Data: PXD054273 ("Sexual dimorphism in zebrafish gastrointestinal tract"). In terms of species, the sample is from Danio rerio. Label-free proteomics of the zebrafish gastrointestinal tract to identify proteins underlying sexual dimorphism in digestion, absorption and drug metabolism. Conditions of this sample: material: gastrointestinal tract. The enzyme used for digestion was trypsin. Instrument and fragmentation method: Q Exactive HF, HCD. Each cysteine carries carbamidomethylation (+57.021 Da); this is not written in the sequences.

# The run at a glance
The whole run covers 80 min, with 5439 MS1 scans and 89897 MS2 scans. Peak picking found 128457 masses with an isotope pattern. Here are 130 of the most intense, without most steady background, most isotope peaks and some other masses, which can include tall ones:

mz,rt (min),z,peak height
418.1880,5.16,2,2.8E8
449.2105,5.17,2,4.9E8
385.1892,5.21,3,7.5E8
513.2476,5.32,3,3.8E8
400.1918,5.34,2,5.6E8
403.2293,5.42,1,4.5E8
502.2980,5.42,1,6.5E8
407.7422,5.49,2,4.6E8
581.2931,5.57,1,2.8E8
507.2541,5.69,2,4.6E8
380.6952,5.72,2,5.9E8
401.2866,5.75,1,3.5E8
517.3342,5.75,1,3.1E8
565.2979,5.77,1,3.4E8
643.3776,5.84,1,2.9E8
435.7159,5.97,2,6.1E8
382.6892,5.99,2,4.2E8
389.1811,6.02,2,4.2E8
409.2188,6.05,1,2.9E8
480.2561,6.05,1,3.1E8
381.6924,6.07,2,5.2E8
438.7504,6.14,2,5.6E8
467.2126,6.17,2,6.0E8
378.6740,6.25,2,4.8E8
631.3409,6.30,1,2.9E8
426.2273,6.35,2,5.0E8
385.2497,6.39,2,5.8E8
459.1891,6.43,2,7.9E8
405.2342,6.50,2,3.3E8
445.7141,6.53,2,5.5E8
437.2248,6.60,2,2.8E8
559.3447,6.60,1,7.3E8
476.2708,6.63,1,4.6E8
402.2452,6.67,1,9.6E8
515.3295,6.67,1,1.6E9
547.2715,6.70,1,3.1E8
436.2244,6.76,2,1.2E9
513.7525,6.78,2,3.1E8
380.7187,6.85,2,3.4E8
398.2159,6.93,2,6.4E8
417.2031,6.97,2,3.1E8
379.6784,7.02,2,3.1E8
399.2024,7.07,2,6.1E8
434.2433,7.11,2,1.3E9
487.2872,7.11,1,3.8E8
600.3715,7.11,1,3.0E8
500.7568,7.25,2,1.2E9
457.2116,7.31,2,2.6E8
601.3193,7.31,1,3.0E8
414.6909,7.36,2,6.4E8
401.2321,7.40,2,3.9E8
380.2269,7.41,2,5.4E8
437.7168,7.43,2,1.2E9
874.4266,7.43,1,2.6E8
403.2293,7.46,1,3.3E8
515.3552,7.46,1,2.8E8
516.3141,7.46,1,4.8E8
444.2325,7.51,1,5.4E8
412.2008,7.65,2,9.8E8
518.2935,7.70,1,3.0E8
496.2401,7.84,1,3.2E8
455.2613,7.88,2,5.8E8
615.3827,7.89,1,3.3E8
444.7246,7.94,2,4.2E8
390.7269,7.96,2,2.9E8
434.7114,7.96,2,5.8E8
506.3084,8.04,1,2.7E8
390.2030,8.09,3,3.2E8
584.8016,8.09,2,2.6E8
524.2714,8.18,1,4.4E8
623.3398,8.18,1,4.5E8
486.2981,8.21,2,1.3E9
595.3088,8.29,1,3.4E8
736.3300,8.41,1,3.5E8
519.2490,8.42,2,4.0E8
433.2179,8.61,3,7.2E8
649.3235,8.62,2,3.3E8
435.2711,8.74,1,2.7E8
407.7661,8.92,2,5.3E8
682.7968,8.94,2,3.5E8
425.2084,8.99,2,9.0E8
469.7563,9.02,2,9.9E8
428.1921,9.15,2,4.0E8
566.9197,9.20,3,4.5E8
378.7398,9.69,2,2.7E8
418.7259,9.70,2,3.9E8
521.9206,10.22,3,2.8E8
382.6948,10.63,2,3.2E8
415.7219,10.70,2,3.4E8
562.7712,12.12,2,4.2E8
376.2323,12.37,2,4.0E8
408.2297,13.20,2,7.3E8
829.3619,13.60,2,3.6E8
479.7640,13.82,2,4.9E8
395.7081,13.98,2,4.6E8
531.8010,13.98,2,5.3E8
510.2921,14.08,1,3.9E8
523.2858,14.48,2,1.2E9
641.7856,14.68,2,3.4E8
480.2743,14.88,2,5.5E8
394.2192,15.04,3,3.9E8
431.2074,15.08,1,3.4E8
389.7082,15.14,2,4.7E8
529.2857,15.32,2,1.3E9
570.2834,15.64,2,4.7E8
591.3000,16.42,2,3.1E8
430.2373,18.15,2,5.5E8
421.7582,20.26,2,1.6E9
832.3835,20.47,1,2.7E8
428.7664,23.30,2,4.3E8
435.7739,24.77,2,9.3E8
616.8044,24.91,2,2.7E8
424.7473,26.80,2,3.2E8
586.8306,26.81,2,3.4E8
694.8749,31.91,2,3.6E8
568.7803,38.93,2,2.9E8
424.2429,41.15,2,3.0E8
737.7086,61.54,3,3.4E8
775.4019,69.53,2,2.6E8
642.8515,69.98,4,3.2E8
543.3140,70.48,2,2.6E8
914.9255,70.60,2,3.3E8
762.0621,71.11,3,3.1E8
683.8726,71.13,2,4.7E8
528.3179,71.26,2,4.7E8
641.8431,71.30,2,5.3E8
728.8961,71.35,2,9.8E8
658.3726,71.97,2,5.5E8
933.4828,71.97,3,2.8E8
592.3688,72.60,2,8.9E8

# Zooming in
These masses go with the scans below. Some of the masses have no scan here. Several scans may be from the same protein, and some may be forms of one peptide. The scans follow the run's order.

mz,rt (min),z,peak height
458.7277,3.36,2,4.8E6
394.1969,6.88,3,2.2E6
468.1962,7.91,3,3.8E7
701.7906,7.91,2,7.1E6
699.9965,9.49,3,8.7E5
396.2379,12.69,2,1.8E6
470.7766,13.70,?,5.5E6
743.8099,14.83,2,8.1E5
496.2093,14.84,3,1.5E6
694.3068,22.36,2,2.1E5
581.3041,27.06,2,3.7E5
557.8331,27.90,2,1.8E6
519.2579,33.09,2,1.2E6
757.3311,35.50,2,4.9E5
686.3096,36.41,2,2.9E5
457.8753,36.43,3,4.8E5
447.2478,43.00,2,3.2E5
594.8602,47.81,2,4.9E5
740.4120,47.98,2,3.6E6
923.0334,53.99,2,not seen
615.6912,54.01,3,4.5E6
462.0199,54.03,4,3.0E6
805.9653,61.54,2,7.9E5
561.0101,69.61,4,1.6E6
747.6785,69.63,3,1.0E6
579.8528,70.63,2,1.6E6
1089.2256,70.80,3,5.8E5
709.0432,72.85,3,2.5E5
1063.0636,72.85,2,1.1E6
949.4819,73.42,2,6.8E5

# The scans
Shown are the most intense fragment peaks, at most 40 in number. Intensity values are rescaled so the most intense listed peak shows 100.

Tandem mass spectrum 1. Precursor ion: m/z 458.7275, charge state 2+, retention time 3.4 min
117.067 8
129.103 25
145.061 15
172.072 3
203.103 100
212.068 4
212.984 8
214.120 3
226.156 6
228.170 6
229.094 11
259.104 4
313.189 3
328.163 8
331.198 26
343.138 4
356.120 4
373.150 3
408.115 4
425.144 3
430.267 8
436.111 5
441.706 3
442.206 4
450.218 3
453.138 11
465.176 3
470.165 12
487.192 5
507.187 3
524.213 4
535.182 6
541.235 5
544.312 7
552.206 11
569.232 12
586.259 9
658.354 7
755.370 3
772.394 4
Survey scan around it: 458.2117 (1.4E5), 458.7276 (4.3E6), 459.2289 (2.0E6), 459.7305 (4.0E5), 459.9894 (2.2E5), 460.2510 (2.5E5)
Matches:
  SGNNNVKPS - 99%
Source protein: MHC class I antigen ZBA transcript variant 1 (mhc1zba, A8E7F4)
What each peak is:
ion	m/z
y2 +PS	203.103
y3 +K	331.198
y4 +V	430.267
y5 +N	544.312
y6 +N	658.354
y7 +N	772.394
b2 +SG	145.061
b3 +N	259.104
b4 +N	373.150
b5 +N	487.192
b6 +V	586.259
y3-H2O	313.189
y7-NH3	755.370
b4-NH3	356.120
b5-NH3	470.165
b6-NH3	569.232
a2	117.067
p-NH3^2+	450.218
int GN	172.072
int NV	214.120
int KP	226.156
int VK	228.170
int NN	229.094
int NNV	328.163
int NNN	343.138
int NNNV	442.206

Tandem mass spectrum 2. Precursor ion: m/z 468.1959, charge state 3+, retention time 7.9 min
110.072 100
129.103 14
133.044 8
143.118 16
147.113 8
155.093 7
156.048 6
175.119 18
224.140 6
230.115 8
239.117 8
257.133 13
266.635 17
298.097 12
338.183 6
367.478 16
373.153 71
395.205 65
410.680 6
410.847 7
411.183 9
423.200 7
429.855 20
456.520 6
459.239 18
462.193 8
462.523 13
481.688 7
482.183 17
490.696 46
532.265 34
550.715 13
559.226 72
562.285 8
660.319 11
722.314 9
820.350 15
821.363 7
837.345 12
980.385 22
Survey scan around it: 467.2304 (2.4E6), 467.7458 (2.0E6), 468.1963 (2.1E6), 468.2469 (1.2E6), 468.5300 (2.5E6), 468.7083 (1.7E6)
Matches:
  DGIHCCQHGYR - 99%
Source protein: Granulin 1 (grna.1, A8E5C4)
What each peak is:
ion	m/z
y1 +R	175.119
y2 +Y	338.183
y3 +G	395.205
y4 +H	532.265
y4^2+	266.635
y5 +Q	660.319
y6 +C	820.350
y6^2+	410.680
y7 +C	980.385
y7^2+	490.696
y8^2+ +H	559.226
y8^3+	373.153
y9^3+ +I	410.847
y10^3+ +G	429.855
b4	423.200
y7-NH3^2+	482.183
y8-NH3^2+	550.715
p-H2O^3+	462.193
p-NH3^3+	462.523
int HC	298.097
int IHC	411.183
immonium H	110.072
immonium C(cam)	133.044

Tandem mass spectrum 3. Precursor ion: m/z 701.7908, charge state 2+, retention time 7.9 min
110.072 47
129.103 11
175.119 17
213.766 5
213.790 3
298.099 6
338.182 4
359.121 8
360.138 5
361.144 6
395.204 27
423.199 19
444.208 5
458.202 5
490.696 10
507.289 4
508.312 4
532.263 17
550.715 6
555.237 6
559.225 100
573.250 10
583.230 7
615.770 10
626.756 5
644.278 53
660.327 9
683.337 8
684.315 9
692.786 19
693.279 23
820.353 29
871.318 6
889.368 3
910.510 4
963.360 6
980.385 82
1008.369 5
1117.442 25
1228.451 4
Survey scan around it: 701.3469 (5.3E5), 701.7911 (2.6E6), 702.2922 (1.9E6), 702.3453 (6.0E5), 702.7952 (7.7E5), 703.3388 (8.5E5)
The same neutral mass as scan 2, in a different charge state and at about the same time. Recurring here: scan 2's y2, y3, y4, y5, y6, y7, y7^2+ and y8^2+.
Matches:
  DGIHCCQHGYR - 99%
Source protein: Granulin 1 (grna.1, A8E5C4)
What each peak is:
ion	m/z
y1 +R	175.119
y2 +Y	338.182
y3 +G	395.204
y4 +H	532.263
y5 +Q	660.327
y6 +C	820.353
y7 +C	980.385
y7^2+	490.696
y8 +H	1117.442
y8^2+	559.225
y9^2+ +I	615.770
y10^2+ +G	644.278
b4	423.199
b5 +C	583.230
b7 +CQ	871.318
y7-NH3	963.360
y8-NH3^2+	550.715
a5	555.237
p-H2O^2+	692.786
p-NH3^2+	693.279
int HC	298.099
immonium H	110.072

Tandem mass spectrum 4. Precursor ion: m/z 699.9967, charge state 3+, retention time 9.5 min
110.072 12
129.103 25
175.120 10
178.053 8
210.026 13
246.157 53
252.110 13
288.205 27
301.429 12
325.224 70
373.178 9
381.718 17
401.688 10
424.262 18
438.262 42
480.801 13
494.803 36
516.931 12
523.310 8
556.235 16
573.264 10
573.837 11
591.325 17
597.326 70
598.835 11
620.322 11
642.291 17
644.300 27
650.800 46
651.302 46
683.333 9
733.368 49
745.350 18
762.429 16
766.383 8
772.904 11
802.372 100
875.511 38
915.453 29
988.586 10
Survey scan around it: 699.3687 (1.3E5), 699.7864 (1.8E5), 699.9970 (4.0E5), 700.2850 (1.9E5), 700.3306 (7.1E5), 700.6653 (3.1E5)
Matches: unidentified

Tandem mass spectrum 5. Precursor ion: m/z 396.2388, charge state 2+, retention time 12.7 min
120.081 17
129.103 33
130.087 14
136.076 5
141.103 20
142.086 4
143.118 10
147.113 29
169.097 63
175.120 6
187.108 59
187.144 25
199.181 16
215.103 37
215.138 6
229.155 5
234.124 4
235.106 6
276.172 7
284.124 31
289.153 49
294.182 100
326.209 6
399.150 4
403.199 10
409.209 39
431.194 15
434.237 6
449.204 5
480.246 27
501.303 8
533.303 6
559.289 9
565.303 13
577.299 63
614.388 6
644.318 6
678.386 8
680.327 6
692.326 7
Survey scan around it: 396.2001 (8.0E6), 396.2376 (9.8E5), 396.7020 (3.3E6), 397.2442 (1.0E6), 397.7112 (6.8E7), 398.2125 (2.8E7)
Matches:
  LLM(ox)ATVK - 50%
  LLM(ox)ITGK - 20%
  LIAEAFK - 15%
Different peptides fit this precursor.
Source protein: Si:ch211-274f20.2 (si:ch211-274f20.2, A0A8M1PSV3), if the peptide is right
What each peak is, assuming the first:
ion	m/z
y1 +K	147.113
y5	565.303
y6 +L	678.386
y1-H2O	129.103
y1-NH3	130.087
y2-NH3	229.155
y5-CH4SO	501.303
y6-CH4SO	614.388
a2	199.181

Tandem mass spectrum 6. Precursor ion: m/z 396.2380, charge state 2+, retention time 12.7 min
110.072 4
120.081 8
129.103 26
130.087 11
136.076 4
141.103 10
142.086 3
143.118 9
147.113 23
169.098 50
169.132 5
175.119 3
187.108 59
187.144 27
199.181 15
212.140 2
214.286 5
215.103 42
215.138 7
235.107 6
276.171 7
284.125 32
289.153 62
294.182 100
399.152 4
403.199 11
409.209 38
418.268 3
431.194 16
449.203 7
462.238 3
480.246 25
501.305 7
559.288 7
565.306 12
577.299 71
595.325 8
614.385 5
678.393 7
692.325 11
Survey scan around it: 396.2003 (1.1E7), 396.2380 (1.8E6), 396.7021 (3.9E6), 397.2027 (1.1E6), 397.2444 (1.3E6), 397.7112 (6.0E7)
Matches:
  LIAEAFK - 50%
  LLM(ox)ATVK - 15%
  LLM(ox)ITGK - 10%
Different peptides fit this precursor.
What each peak is, assuming the first:
ion	m/z
y1 +K	147.113
y2 +F	294.182
y5 +AEA	565.306
y6 +I	678.393
y1-H2O	129.103
y1-NH3	130.087
y2-H2O	276.171
a2	199.181
immonium F	120.081

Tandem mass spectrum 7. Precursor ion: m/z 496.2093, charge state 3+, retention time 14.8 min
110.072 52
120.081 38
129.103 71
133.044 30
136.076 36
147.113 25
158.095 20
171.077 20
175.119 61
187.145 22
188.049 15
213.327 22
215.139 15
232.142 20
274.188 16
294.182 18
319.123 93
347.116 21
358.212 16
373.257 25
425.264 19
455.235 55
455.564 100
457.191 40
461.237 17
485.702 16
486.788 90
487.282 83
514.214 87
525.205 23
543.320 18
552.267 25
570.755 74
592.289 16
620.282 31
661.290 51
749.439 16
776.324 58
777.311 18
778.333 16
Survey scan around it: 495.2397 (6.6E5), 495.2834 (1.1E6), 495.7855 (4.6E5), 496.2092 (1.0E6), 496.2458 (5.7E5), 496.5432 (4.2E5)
Matches:
  CWIGGHDGENEGR - 99%
Source protein: Uncharacterized protein isoform X1 (zgc:172053, A0AC58GCQ5)
What each peak is:
ion	m/z
y1 +R	175.119
y2 +G	232.142
y6	661.290
y7 +D	776.324
y8^2+ +H	457.191
y9^2+ +G	485.702
y10^2+ +G	514.214
y11^2+ +I	570.755
b2 +CW	347.116
y1-NH3	158.095
a1	133.044
a2	319.123
immonium H	110.072

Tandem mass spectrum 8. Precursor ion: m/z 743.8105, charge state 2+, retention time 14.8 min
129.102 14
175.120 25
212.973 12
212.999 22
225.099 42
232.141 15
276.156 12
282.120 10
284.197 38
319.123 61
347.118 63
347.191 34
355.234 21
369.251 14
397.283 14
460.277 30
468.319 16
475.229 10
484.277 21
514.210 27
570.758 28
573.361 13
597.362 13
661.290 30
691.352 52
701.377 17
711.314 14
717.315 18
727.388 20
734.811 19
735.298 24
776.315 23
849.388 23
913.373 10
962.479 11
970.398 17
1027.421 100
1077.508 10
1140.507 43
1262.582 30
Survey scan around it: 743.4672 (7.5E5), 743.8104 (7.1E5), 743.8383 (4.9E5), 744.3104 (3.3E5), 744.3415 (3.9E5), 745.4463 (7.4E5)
Same neutral mass as scan 7, at another charge and at about the same time. Recurring here: scan 7's b2, y1, y2, y6, y7, y10^2+ and y11^2+.
Matches:
  CWIGGHDGENEGR - 99%
Source protein: Uncharacterized protein isoform X1 (zgc:172053, A0AC58GCQ5)
What each peak is:
ion	m/z
y1 +R	175.120
y2 +G	232.141
y4 +NE	475.229
y6 +GE	661.290
y7 +D	776.315
y8 +H	913.373
y9 +G	970.398
y10 +G	1027.421
y10^2+	514.210
y11 +I	1140.507
y11^2+	570.758
b2 +CW	347.118
b6	711.314
a2	319.123
p-H2O^2+	734.811
p-NH3^2+	735.298

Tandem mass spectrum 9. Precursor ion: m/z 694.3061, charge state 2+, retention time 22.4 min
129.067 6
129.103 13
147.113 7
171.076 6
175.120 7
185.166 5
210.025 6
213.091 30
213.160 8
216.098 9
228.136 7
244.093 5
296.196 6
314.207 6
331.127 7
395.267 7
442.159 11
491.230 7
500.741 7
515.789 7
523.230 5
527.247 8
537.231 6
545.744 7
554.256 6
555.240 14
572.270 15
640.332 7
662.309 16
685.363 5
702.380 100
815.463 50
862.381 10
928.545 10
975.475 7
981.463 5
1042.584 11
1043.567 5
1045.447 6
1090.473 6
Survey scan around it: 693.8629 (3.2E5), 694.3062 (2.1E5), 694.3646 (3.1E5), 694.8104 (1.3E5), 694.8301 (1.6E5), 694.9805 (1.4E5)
Matches:
  GEGVHM(ox)WDVEGR - 90%
Source protein: Ornithine aminotransferase, mitochondrial isoform X1 (oat, A0AC58GW67)
What each peak is:
ion	m/z
y1 +R	175.120
y8	1045.447
y8^2+	523.230
b3 +GEG	244.093
y8-CH4SO^2+	491.230
a3	216.098
p-CH4SO^2+	662.309

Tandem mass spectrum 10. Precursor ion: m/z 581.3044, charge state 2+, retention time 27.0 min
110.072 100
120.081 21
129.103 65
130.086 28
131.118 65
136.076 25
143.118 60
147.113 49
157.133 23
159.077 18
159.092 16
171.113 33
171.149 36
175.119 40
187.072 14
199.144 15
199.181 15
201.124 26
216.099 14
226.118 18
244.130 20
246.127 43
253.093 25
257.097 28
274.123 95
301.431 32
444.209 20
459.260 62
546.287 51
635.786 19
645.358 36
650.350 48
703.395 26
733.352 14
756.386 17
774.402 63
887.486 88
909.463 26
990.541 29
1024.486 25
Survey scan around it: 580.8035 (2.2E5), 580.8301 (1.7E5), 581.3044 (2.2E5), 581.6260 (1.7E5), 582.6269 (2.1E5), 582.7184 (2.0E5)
Matches:
  LCIEVSPQSK with an M+1 precursor - 99%
Source protein: ATP-binding cassette sub-family E member 1 isoform X1 (abce1, A0AC58IJC2)
What each peak is:
ion	m/z
y1 +K	147.113
y4 +PQS	459.260
y5 +S	546.287
y6 +V	645.358
y7 +E	774.402
y8 +I	887.486
b2 +LC	274.123
y1-H2O	129.103
y1-NH3	130.086
y7-H2O	756.386
a2	246.127

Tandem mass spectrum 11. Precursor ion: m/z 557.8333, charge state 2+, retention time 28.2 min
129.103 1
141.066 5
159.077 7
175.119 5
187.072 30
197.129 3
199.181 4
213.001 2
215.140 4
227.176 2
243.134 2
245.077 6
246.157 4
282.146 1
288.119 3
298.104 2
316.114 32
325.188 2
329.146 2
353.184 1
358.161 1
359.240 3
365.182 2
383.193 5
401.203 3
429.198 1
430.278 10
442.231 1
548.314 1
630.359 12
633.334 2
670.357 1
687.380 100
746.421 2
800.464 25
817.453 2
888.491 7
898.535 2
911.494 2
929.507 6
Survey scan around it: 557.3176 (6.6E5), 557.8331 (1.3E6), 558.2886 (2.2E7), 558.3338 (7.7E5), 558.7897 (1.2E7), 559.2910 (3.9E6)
Matches:
  IIAALTAQASR - 90%
Source protein: Ornithine aminotransferase, mitochondrial isoform X1 (oat, A0AC58GW67)
What each peak is:
ion	m/z
y1 +R	175.119
y6	633.334
y7 +L	746.421
y8 +A	817.453
y9 +A	888.491
b2 +II	227.176
a2	199.181

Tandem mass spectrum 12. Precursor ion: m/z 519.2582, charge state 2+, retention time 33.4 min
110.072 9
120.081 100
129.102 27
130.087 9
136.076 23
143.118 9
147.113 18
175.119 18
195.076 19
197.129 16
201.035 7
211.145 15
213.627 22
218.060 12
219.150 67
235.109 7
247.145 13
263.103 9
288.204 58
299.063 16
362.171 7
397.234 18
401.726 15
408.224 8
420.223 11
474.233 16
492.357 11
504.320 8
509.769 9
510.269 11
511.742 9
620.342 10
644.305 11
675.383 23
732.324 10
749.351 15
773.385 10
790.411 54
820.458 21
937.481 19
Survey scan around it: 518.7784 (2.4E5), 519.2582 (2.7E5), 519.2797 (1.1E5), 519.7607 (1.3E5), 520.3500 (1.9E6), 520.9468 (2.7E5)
Matches:
  GCSLTVWSK - 90%
Source protein: Syncollin (LOC108180718, A0AB40E4B6)
What each peak is:
ion	m/z
y1 +K	147.113
y3 +WS	420.223
y5 +TV	620.342
y7 +SL	820.458
b2 +GC	218.060
y1-H2O	129.102
y1-NH3	130.087
y7-H2O^2+	401.726

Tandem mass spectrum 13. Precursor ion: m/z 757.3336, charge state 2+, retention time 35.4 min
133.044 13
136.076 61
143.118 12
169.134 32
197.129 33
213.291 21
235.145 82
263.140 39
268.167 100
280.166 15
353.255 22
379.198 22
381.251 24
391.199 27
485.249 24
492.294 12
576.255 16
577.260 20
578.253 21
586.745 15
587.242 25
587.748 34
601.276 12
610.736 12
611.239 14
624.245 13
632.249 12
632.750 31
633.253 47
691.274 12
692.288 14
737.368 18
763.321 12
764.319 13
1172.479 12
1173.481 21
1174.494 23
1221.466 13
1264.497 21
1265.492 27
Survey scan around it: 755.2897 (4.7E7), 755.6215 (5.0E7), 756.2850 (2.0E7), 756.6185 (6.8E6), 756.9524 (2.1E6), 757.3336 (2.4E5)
Matches:
  GIGTCQCPYGWSK - 60%
Source protein: Uncharacterized protein isoform X1 (zgc:172053, A0AC58GCQ5), if the peptide is right
What each peak is:
ion	m/z
y6	737.368
a2	143.118
immonium C(cam)	133.044
immonium Y	136.076

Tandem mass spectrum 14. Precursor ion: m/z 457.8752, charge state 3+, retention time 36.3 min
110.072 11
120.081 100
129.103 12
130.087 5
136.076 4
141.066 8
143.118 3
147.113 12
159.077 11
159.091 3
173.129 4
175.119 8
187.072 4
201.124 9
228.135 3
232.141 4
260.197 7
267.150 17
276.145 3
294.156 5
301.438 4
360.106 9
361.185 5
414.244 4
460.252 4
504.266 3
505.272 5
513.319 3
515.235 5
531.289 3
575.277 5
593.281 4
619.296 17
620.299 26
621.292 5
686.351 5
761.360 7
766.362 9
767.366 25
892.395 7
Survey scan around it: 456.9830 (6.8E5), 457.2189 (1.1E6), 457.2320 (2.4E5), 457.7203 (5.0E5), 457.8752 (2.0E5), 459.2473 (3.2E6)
Matches:
  GEGVHMWDVEGR - 99%
Source protein: Ornithine aminotransferase, mitochondrial isoform X1 (oat, A0AC58GW67)
What each peak is:
ion	m/z
y1 +R	175.119
y2 +G	232.141
y3 +E	361.185
y4 +V	460.252
y5 +D	575.277
y6 +W	761.360
y7 +M	892.395
y8^2+ +H	515.235
y10^2+ +GV	593.281
b2 +GE	187.072
a2	159.077
int GVH	294.156
immonium H	110.072
immonium W	159.091

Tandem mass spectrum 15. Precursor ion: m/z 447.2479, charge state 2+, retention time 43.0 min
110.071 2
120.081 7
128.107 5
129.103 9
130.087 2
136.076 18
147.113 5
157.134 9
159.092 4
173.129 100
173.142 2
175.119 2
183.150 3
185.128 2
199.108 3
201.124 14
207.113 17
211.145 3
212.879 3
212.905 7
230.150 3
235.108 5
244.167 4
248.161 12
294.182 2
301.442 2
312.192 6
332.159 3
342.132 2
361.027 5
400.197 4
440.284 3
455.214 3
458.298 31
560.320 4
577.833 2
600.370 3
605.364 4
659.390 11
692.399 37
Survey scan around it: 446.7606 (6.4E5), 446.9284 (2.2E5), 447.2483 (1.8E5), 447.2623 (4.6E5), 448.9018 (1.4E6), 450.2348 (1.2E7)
Matches:
  AYVNWIK - 35%
Source protein: Endothelin-converting enzyme 1 (ece1, A0A8M1NC81), if the peptide is right
What each peak is:
ion	m/z
y1 +K	147.113
y4 +NWI	560.320
y5 +V	659.390
b2 +AY	235.108
y1-H2O	129.103
y1-NH3	130.087
a2	207.113
immonium Y	136.076
immonium W	159.092

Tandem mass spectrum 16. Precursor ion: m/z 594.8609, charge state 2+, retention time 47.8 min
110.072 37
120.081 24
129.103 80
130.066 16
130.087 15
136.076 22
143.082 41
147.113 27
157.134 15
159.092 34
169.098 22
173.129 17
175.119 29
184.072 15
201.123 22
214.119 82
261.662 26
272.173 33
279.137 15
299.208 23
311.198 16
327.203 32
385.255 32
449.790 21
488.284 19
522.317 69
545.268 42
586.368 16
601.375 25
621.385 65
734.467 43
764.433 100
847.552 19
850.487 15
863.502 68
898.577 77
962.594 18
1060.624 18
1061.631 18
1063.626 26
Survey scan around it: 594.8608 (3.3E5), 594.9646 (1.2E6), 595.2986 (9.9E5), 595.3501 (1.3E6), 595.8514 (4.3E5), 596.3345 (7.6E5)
Matches:
  KPIYWIVAAK - 90%
Source protein: Syndetin isoform X1 (vps50, A0A8M6Z2H2)
What each peak is:
ion	m/z
y1 +K	147.113
y7	850.487
y9 +PI	1060.624
y1-H2O	129.103
y1-NH3	130.087
y2-NH3	201.123
immonium Y	136.076
immonium W	159.092
y9 isotope	1061.631
Another precursor seems to contribute: NNM(ox)DTQTDIIVHLPR, charge 3, m/z 594.96; its peaks: y1 175.119, y2 272.173, y3 385.255, y4 522.317, y5 621.385, y6 734.467, y7 847.552, y9 1063.626

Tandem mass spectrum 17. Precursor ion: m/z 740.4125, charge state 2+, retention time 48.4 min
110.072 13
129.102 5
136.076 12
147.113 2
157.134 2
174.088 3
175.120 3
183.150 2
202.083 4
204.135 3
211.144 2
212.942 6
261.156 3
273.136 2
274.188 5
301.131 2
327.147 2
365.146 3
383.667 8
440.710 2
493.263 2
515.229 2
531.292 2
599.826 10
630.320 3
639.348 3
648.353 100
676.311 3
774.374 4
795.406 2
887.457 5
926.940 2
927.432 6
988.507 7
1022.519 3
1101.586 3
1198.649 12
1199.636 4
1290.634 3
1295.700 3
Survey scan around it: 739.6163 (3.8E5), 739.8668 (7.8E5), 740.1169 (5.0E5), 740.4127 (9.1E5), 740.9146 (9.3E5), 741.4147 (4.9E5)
Matches:
  LAPPLTINEQEVR - 99%
Source protein: Ornithine aminotransferase, mitochondrial isoform X1 (oat, A0AC58GW67)
What each peak is:
ion	m/z
y1 +R	175.120
y2 +V	274.188
y4 +QE	531.292
y6 +NE	774.374
y7 +I	887.457
y8 +T	988.507
y9 +L	1101.586
y10 +P	1198.649
y10^2+	599.826
y11 +P	1295.700
y11^2+	648.353
y11-H2O^2+	639.348
a2	157.134
int PL-CO	183.150
int PL	211.144
Another precursor seems to contribute: HYDVHNLYGLSHTKPTYDALHSTTGK, charge 4, m/z 739.62; its peaks: y1 147.113, y2 204.135, b2 301.131, y5 493.263, b4 515.229, y6 630.320, y12 1290.634

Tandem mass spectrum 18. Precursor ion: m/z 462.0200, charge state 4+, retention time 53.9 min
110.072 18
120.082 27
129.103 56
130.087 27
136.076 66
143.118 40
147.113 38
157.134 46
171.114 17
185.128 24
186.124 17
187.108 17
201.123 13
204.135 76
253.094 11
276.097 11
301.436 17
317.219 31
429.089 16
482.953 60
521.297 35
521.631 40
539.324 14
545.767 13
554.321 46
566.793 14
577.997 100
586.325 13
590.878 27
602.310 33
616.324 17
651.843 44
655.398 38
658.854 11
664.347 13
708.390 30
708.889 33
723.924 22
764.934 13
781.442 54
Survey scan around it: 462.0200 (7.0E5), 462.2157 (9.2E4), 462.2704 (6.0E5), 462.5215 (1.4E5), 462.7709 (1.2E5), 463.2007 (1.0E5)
Matches:
  LAVDHEAVRPDLVILGK - 99%
Source protein: Ornithine aminotransferase, mitochondrial isoform X1 (oat, A0AC58GW67)
What each peak is:
ion	m/z
y1 +K	147.113
y2 +G	204.135
y3 +L	317.219
y11^2+	590.878
y12^2+ +E	655.398
y13^2+ +H	723.924
y13^3+	482.953
y14^2+ +D	781.442
y14^3+	521.297
y15^3+ +V	554.321
y16^3+ +A	577.997
b2 +LA	185.128
b11^2+	602.310
b12^2+ +L	658.854
b13^2+ +V	708.390
b14^2+ +I	764.934
y1-H2O	129.103
y1-NH3	130.087
y2-H2O	186.124
y2-NH3	187.108
a2	157.134
int AV-CO	143.118
int AV	171.114
int DH	253.094
immonium H	110.072
y14^3+ isotope	521.631
b13^2+ isotope	708.889

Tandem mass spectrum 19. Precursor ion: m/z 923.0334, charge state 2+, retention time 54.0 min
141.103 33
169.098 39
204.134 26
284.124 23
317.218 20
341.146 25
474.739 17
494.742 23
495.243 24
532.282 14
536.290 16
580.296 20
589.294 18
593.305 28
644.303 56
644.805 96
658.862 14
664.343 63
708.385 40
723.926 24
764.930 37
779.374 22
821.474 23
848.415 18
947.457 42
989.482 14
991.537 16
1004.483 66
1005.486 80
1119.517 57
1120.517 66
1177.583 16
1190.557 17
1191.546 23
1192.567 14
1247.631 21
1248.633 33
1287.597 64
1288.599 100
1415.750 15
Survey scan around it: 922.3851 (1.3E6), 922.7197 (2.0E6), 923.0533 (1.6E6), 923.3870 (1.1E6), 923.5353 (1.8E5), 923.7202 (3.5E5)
The same neutral mass as scan 18, in a different charge state and at about the same time. Shared peaks include that scan's b12^2+, b13^2+, b14^2+, y2, y3 and y13^2+.
Matches:
  LAVDHEAVRPDLVILGK - 90%
Source protein: Ornithine aminotransferase, mitochondrial isoform X1 (oat, A0AC58GW67)
What each peak is:
ion	m/z
y2 +GK	204.134
y3 +L	317.218
y13^2+	723.926
b5	536.290
b9	991.537
b12^2+ +PDL	658.862
b13 +V	1415.750
b13^2+	708.385
b14^2+ +I	764.930
b15^2+ +L	821.474
b11-H2O^2+	593.305

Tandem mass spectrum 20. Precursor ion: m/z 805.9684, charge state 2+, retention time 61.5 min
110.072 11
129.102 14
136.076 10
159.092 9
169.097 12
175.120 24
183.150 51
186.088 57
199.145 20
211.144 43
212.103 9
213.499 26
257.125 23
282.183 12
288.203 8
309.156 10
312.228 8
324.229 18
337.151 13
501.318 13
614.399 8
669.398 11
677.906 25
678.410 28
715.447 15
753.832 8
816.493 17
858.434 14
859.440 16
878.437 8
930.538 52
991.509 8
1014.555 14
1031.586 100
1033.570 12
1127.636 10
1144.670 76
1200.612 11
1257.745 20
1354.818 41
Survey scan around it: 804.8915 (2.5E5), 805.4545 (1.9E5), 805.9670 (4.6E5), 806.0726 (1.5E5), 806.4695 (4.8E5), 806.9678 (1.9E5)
Matches:
  ANAPILTNTTLNVIR - 99%
Source protein: Syndetin isoform X1 (vps50, A0A8M6Z2H2)
What each peak is:
ion	m/z
y1 +R	175.120
y2 +I	288.203
y4 +NV	501.318
y5 +L	614.399
y6 +T	715.447
y7 +T	816.493
y8 +N	930.538
y9 +T	1031.586
y10 +L	1144.670
y11 +I	1257.745
y12 +P	1354.818
y12^2+	677.906
b2 +AN	186.088
b3 +A	257.125
y9-NH3	1014.555
y10-NH3	1127.636
y12-NH3^2+	669.398
b4-NH3	337.151
int AP	169.097
int PI-CO	183.150
int PI	211.144
int API	282.183
int PIL	324.229
y12^2+ isotope	678.410

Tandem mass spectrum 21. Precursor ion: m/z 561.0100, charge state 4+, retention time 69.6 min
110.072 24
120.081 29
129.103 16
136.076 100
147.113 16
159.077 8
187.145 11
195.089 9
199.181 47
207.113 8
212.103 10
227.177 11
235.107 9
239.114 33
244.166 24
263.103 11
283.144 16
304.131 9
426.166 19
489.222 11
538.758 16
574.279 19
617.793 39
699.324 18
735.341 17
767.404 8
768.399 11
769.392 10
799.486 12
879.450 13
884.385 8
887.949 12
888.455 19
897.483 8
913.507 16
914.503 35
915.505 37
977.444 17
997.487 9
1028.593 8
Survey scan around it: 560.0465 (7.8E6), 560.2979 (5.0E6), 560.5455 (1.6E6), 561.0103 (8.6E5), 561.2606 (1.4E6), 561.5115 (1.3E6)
Matches:
  YFDFLSAYSAVNQGHCHPK - 99%
Source protein: Ornithine aminotransferase, mitochondrial isoform X1 (oat, A0AC58GW67)
What each peak is:
ion	m/z
y1 +K	147.113
y2 +P	244.166
y6	735.341
y8 +NQ	977.444
y8^2+	489.222
y9^2+ +V	538.758
y10^2+ +A	574.279
y11^2+ +S	617.793
y12^2+ +Y	699.324
b3 +YFD	426.166
y1-H2O	129.103
a2	283.144
int SA	159.077
int GH	195.089
int AY-CO	207.113
int AY	235.107
int FD	263.103
immonium H	110.072
immonium F	120.081
immonium Y	136.076

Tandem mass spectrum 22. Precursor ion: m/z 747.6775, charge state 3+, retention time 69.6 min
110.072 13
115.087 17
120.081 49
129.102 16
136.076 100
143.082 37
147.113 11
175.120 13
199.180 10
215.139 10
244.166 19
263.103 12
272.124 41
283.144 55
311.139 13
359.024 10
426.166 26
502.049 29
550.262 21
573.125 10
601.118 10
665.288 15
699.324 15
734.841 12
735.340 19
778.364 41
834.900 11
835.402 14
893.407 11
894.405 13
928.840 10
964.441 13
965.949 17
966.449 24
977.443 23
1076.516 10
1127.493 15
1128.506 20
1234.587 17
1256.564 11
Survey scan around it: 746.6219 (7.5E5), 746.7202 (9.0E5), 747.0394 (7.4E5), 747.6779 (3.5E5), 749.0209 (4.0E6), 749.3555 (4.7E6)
Same neutral mass as scan 21, at another charge and at about the same time. Recurring here: that scan's b3, y1, y2, y6, y8 and y12^2+.
Matches:
  YFDFLSAYSAVNQGHCHPK - 99%
Source protein: Ornithine aminotransferase, mitochondrial isoform X1 (oat, A0AC58GW67)
What each peak is:
ion	m/z
y1 +K	147.113
y2 +P	244.166
y6	735.340
y8 +NQ	977.443
y9 +V	1076.516
y11 +SA	1234.587
y12^2+ +Y	699.324
y13^2+ +A	734.841
y14^2+ +S	778.364
y15^2+ +L	834.900
y17^2+ +DF	965.949
b2 +YF	311.139
b3 +D	426.166
y1-H2O	129.102
a2	283.144
int FD	263.103
immonium H	110.072
immonium F	120.081
immonium Y	136.076
y15^2+ isotope	835.402
y17^2+ isotope	966.449

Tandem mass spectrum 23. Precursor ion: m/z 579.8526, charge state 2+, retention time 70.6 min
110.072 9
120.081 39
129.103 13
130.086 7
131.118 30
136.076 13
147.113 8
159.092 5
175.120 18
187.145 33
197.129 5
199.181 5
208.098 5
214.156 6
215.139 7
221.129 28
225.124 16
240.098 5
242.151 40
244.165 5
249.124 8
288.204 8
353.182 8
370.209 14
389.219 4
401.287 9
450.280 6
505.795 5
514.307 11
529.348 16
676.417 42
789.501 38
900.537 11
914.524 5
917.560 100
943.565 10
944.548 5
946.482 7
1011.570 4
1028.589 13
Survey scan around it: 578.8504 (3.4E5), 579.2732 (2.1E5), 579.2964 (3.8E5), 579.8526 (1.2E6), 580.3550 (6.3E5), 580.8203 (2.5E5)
Matches:
  LQQLFQILR - 99%
Source protein: Serine/threonine-protein phosphatase 4 regulatory subunit 3B isoform X1 (ppp4r3b, A0AC58H0F3)
What each peak is:
ion	m/z
y1 +R	175.120
y2 +L	288.204
y3 +I	401.287
y4 +Q	529.348
y5 +F	676.417
y6 +L	789.501
y7 +Q	917.560
b2 +LQ	242.151
b3 +Q	370.209
y7-NH3	900.537
y8-NH3	1028.589
b2-NH3	225.124
b3-NH3	353.182
a2	214.156
int QLF	389.219
immonium F	120.081

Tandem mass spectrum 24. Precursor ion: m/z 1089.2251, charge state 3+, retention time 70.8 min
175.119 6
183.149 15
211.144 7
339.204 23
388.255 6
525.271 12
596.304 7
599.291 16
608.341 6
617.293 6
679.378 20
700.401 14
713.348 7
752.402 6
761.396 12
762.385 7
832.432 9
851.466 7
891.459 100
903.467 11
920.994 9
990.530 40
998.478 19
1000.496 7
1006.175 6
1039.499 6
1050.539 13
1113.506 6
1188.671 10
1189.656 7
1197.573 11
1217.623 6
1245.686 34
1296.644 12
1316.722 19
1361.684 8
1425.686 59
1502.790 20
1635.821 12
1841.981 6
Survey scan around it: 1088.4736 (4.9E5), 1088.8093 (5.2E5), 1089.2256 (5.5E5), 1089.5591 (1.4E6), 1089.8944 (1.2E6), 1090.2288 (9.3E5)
Matches:
  ALQDPHVAAFM(ox)VEPIQGEAGVVVPDAGYLQK - 99%
Source protein: Ornithine aminotransferase, mitochondrial isoform X1 (oat, A0AC58GW67)
What each peak is:
ion	m/z
y3 +LQK	388.255
y5 +GY	608.341
y6 +A	679.378
y8 +PD	891.459
y9 +V	990.530
y11 +VV	1188.671
y12 +G	1245.686
y13 +A	1316.722
y15 +GE	1502.790
y18^2+ +PIQ	920.994
y23^2+	1217.623
b5	525.271
b7 +HV	761.396
b8 +A	832.432
b9 +A	903.467
b10 +F	1050.539
b11 +M(ox)	1197.573
b11^2+	599.291
b12 +V	1296.644
b13 +E	1425.686
b13^2+	713.348
b15 +PI	1635.821
b20^2+	1039.499
b13-CH4SO	1361.684
int PI-CO	183.149
int PI	211.144
int PIQ	339.204
int PIQGEA	596.304
int PDAGYL	617.293

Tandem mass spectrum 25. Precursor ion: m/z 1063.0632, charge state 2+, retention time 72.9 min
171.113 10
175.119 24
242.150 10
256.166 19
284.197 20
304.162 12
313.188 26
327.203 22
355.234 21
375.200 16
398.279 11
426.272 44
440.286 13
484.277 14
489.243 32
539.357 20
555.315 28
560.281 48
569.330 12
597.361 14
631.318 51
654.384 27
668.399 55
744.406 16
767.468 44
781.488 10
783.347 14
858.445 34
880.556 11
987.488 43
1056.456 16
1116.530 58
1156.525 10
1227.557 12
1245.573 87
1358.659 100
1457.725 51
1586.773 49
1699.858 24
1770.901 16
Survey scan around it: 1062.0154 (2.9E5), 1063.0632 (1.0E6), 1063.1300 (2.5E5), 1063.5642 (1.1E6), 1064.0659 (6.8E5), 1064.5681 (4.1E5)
Matches:
  VAIAALEVLEEENLAANAER - 99%
Source protein: Ornithine aminotransferase, mitochondrial isoform X1 (oat, A0AC58GW67)
What each peak is:
ion	m/z
y1 +R	175.119
y2 +E	304.162
y3 +A	375.200
y4 +N	489.243
y5 +A	560.281
y6 +A	631.318
y7 +L	744.406
y8 +N	858.445
y9 +E	987.488
y10 +E	1116.530
y11 +E	1245.573
y12 +L	1358.659
y13 +V	1457.725
y14 +E	1586.773
y15 +L	1699.858
y16 +A	1770.901
b2 +VA	171.113
b3 +I	284.197
b4 +A	355.234
b5 +A	426.272
b6 +L	539.357
b7 +E	668.399
b8 +V	767.468
b9 +L	880.556
y11-H2O	1227.557
a5	398.279
int AIA	256.166
int AIAA	327.203

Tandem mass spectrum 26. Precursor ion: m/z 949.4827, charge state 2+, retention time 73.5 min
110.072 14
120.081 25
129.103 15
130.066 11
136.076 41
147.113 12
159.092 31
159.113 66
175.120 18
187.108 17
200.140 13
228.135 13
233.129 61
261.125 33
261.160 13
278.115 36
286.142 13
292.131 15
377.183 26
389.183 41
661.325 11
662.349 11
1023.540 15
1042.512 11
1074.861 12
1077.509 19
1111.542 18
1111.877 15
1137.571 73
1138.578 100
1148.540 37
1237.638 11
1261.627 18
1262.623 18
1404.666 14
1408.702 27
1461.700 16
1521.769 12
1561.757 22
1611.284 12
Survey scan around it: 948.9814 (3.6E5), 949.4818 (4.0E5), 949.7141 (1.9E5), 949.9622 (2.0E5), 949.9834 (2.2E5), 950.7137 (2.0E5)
Matches:
  YNVLFIADEVQTGLCR - 90%
Source protein: Ornithine aminotransferase, mitochondrial isoform X1 (oat, A0AC58GW67)
What each peak is:
ion	m/z
y1 +R	175.120
y9	1077.509
y10 +A	1148.540
y11 +I	1261.627
y12 +F	1408.702
y13 +L	1521.769
b2 +YN	278.115
b3 +V	377.183
immonium F	120.081
immonium Y	136.076
y11 isotope	1262.623

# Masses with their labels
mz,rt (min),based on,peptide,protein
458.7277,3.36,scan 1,SGNNNVKPS,mhc1zba
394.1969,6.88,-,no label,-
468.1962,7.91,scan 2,DGIHCCQHGYR,grna.1
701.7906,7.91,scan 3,DGIHCCQHGYR,grna.1
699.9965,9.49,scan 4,no label,-
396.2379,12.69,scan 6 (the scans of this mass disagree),LIAEAFK (only a guess),-
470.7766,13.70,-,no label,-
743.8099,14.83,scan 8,CWIGGHDGENEGR,Uncharacterized protein isoform X1 (A0AC58GCQ5)
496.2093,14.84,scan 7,CWIGGHDGENEGR,Uncharacterized protein isoform X1 (A0AC58GCQ5)
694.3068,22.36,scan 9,GEGVHM(ox)WDVEGR,oat
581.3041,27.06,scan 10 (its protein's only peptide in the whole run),LCIEVSPQSK with an M+1 precursor,abce1 (rests on one peptide)
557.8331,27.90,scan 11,IIAALTAQASR,oat
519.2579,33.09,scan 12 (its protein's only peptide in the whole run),GCSLTVWSK,Syncollin (A0AB40E4B6) (rests on one peptide)
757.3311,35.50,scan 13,GIGTCQCPYGWSK (uncertain),"Uncharacterized protein isoform X1 (A0AC58GCQ5), if the peptide is right"
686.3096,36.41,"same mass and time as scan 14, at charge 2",GEGVHMWDVEGR,oat
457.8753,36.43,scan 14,GEGVHMWDVEGR,oat
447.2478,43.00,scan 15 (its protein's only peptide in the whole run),AYVNWIK (only a guess),"ece1, if the peptide is right (rests on one peptide)"
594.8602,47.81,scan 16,KPIYWIVAAK,vps50
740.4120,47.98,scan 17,LAPPLTINEQEVR,oat
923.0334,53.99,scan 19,LAVDHEAVRPDLVILGK,oat
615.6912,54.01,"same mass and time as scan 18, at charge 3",LAVDHEAVRPDLVILGK,oat
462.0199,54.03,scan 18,LAVDHEAVRPDLVILGK,oat
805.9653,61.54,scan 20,ANAPILTNTTLNVIR,vps50
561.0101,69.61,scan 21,YFDFLSAYSAVNQGHCHPK,oat
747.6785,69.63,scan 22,YFDFLSAYSAVNQGHCHPK,oat
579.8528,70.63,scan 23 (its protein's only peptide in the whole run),LQQLFQILR,ppp4r3b (rests on one peptide)
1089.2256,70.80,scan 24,ALQDPHVAAFM(ox)VEPIQGEAGVVVPDAGYLQK,oat
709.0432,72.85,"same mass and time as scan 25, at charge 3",VAIAALEVLEEENLAANAER,oat
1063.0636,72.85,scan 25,VAIAALEVLEEENLAANAER,oat
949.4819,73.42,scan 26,YNVLFIADEVQTGLCR,oat

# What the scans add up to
- Scans 9, 11, 14, 17, 18, 19, 21, 22, 24, 25 and 26: 8 peptides of Ornithine aminotransferase, mitochondrial isoform X1 (oat, A0AC58GW67). These scans cover residues 70-81, 83-112, 223-253, 261-276, 281-297, 337-356 and 419-431 of its 444 residues.
- Scans 16 and 20: 2 peptides of Syndetin isoform X1 (vps50, A0A8M6Z2H2). These scans cover residues 603-617 and 804-813 of its 990 residues.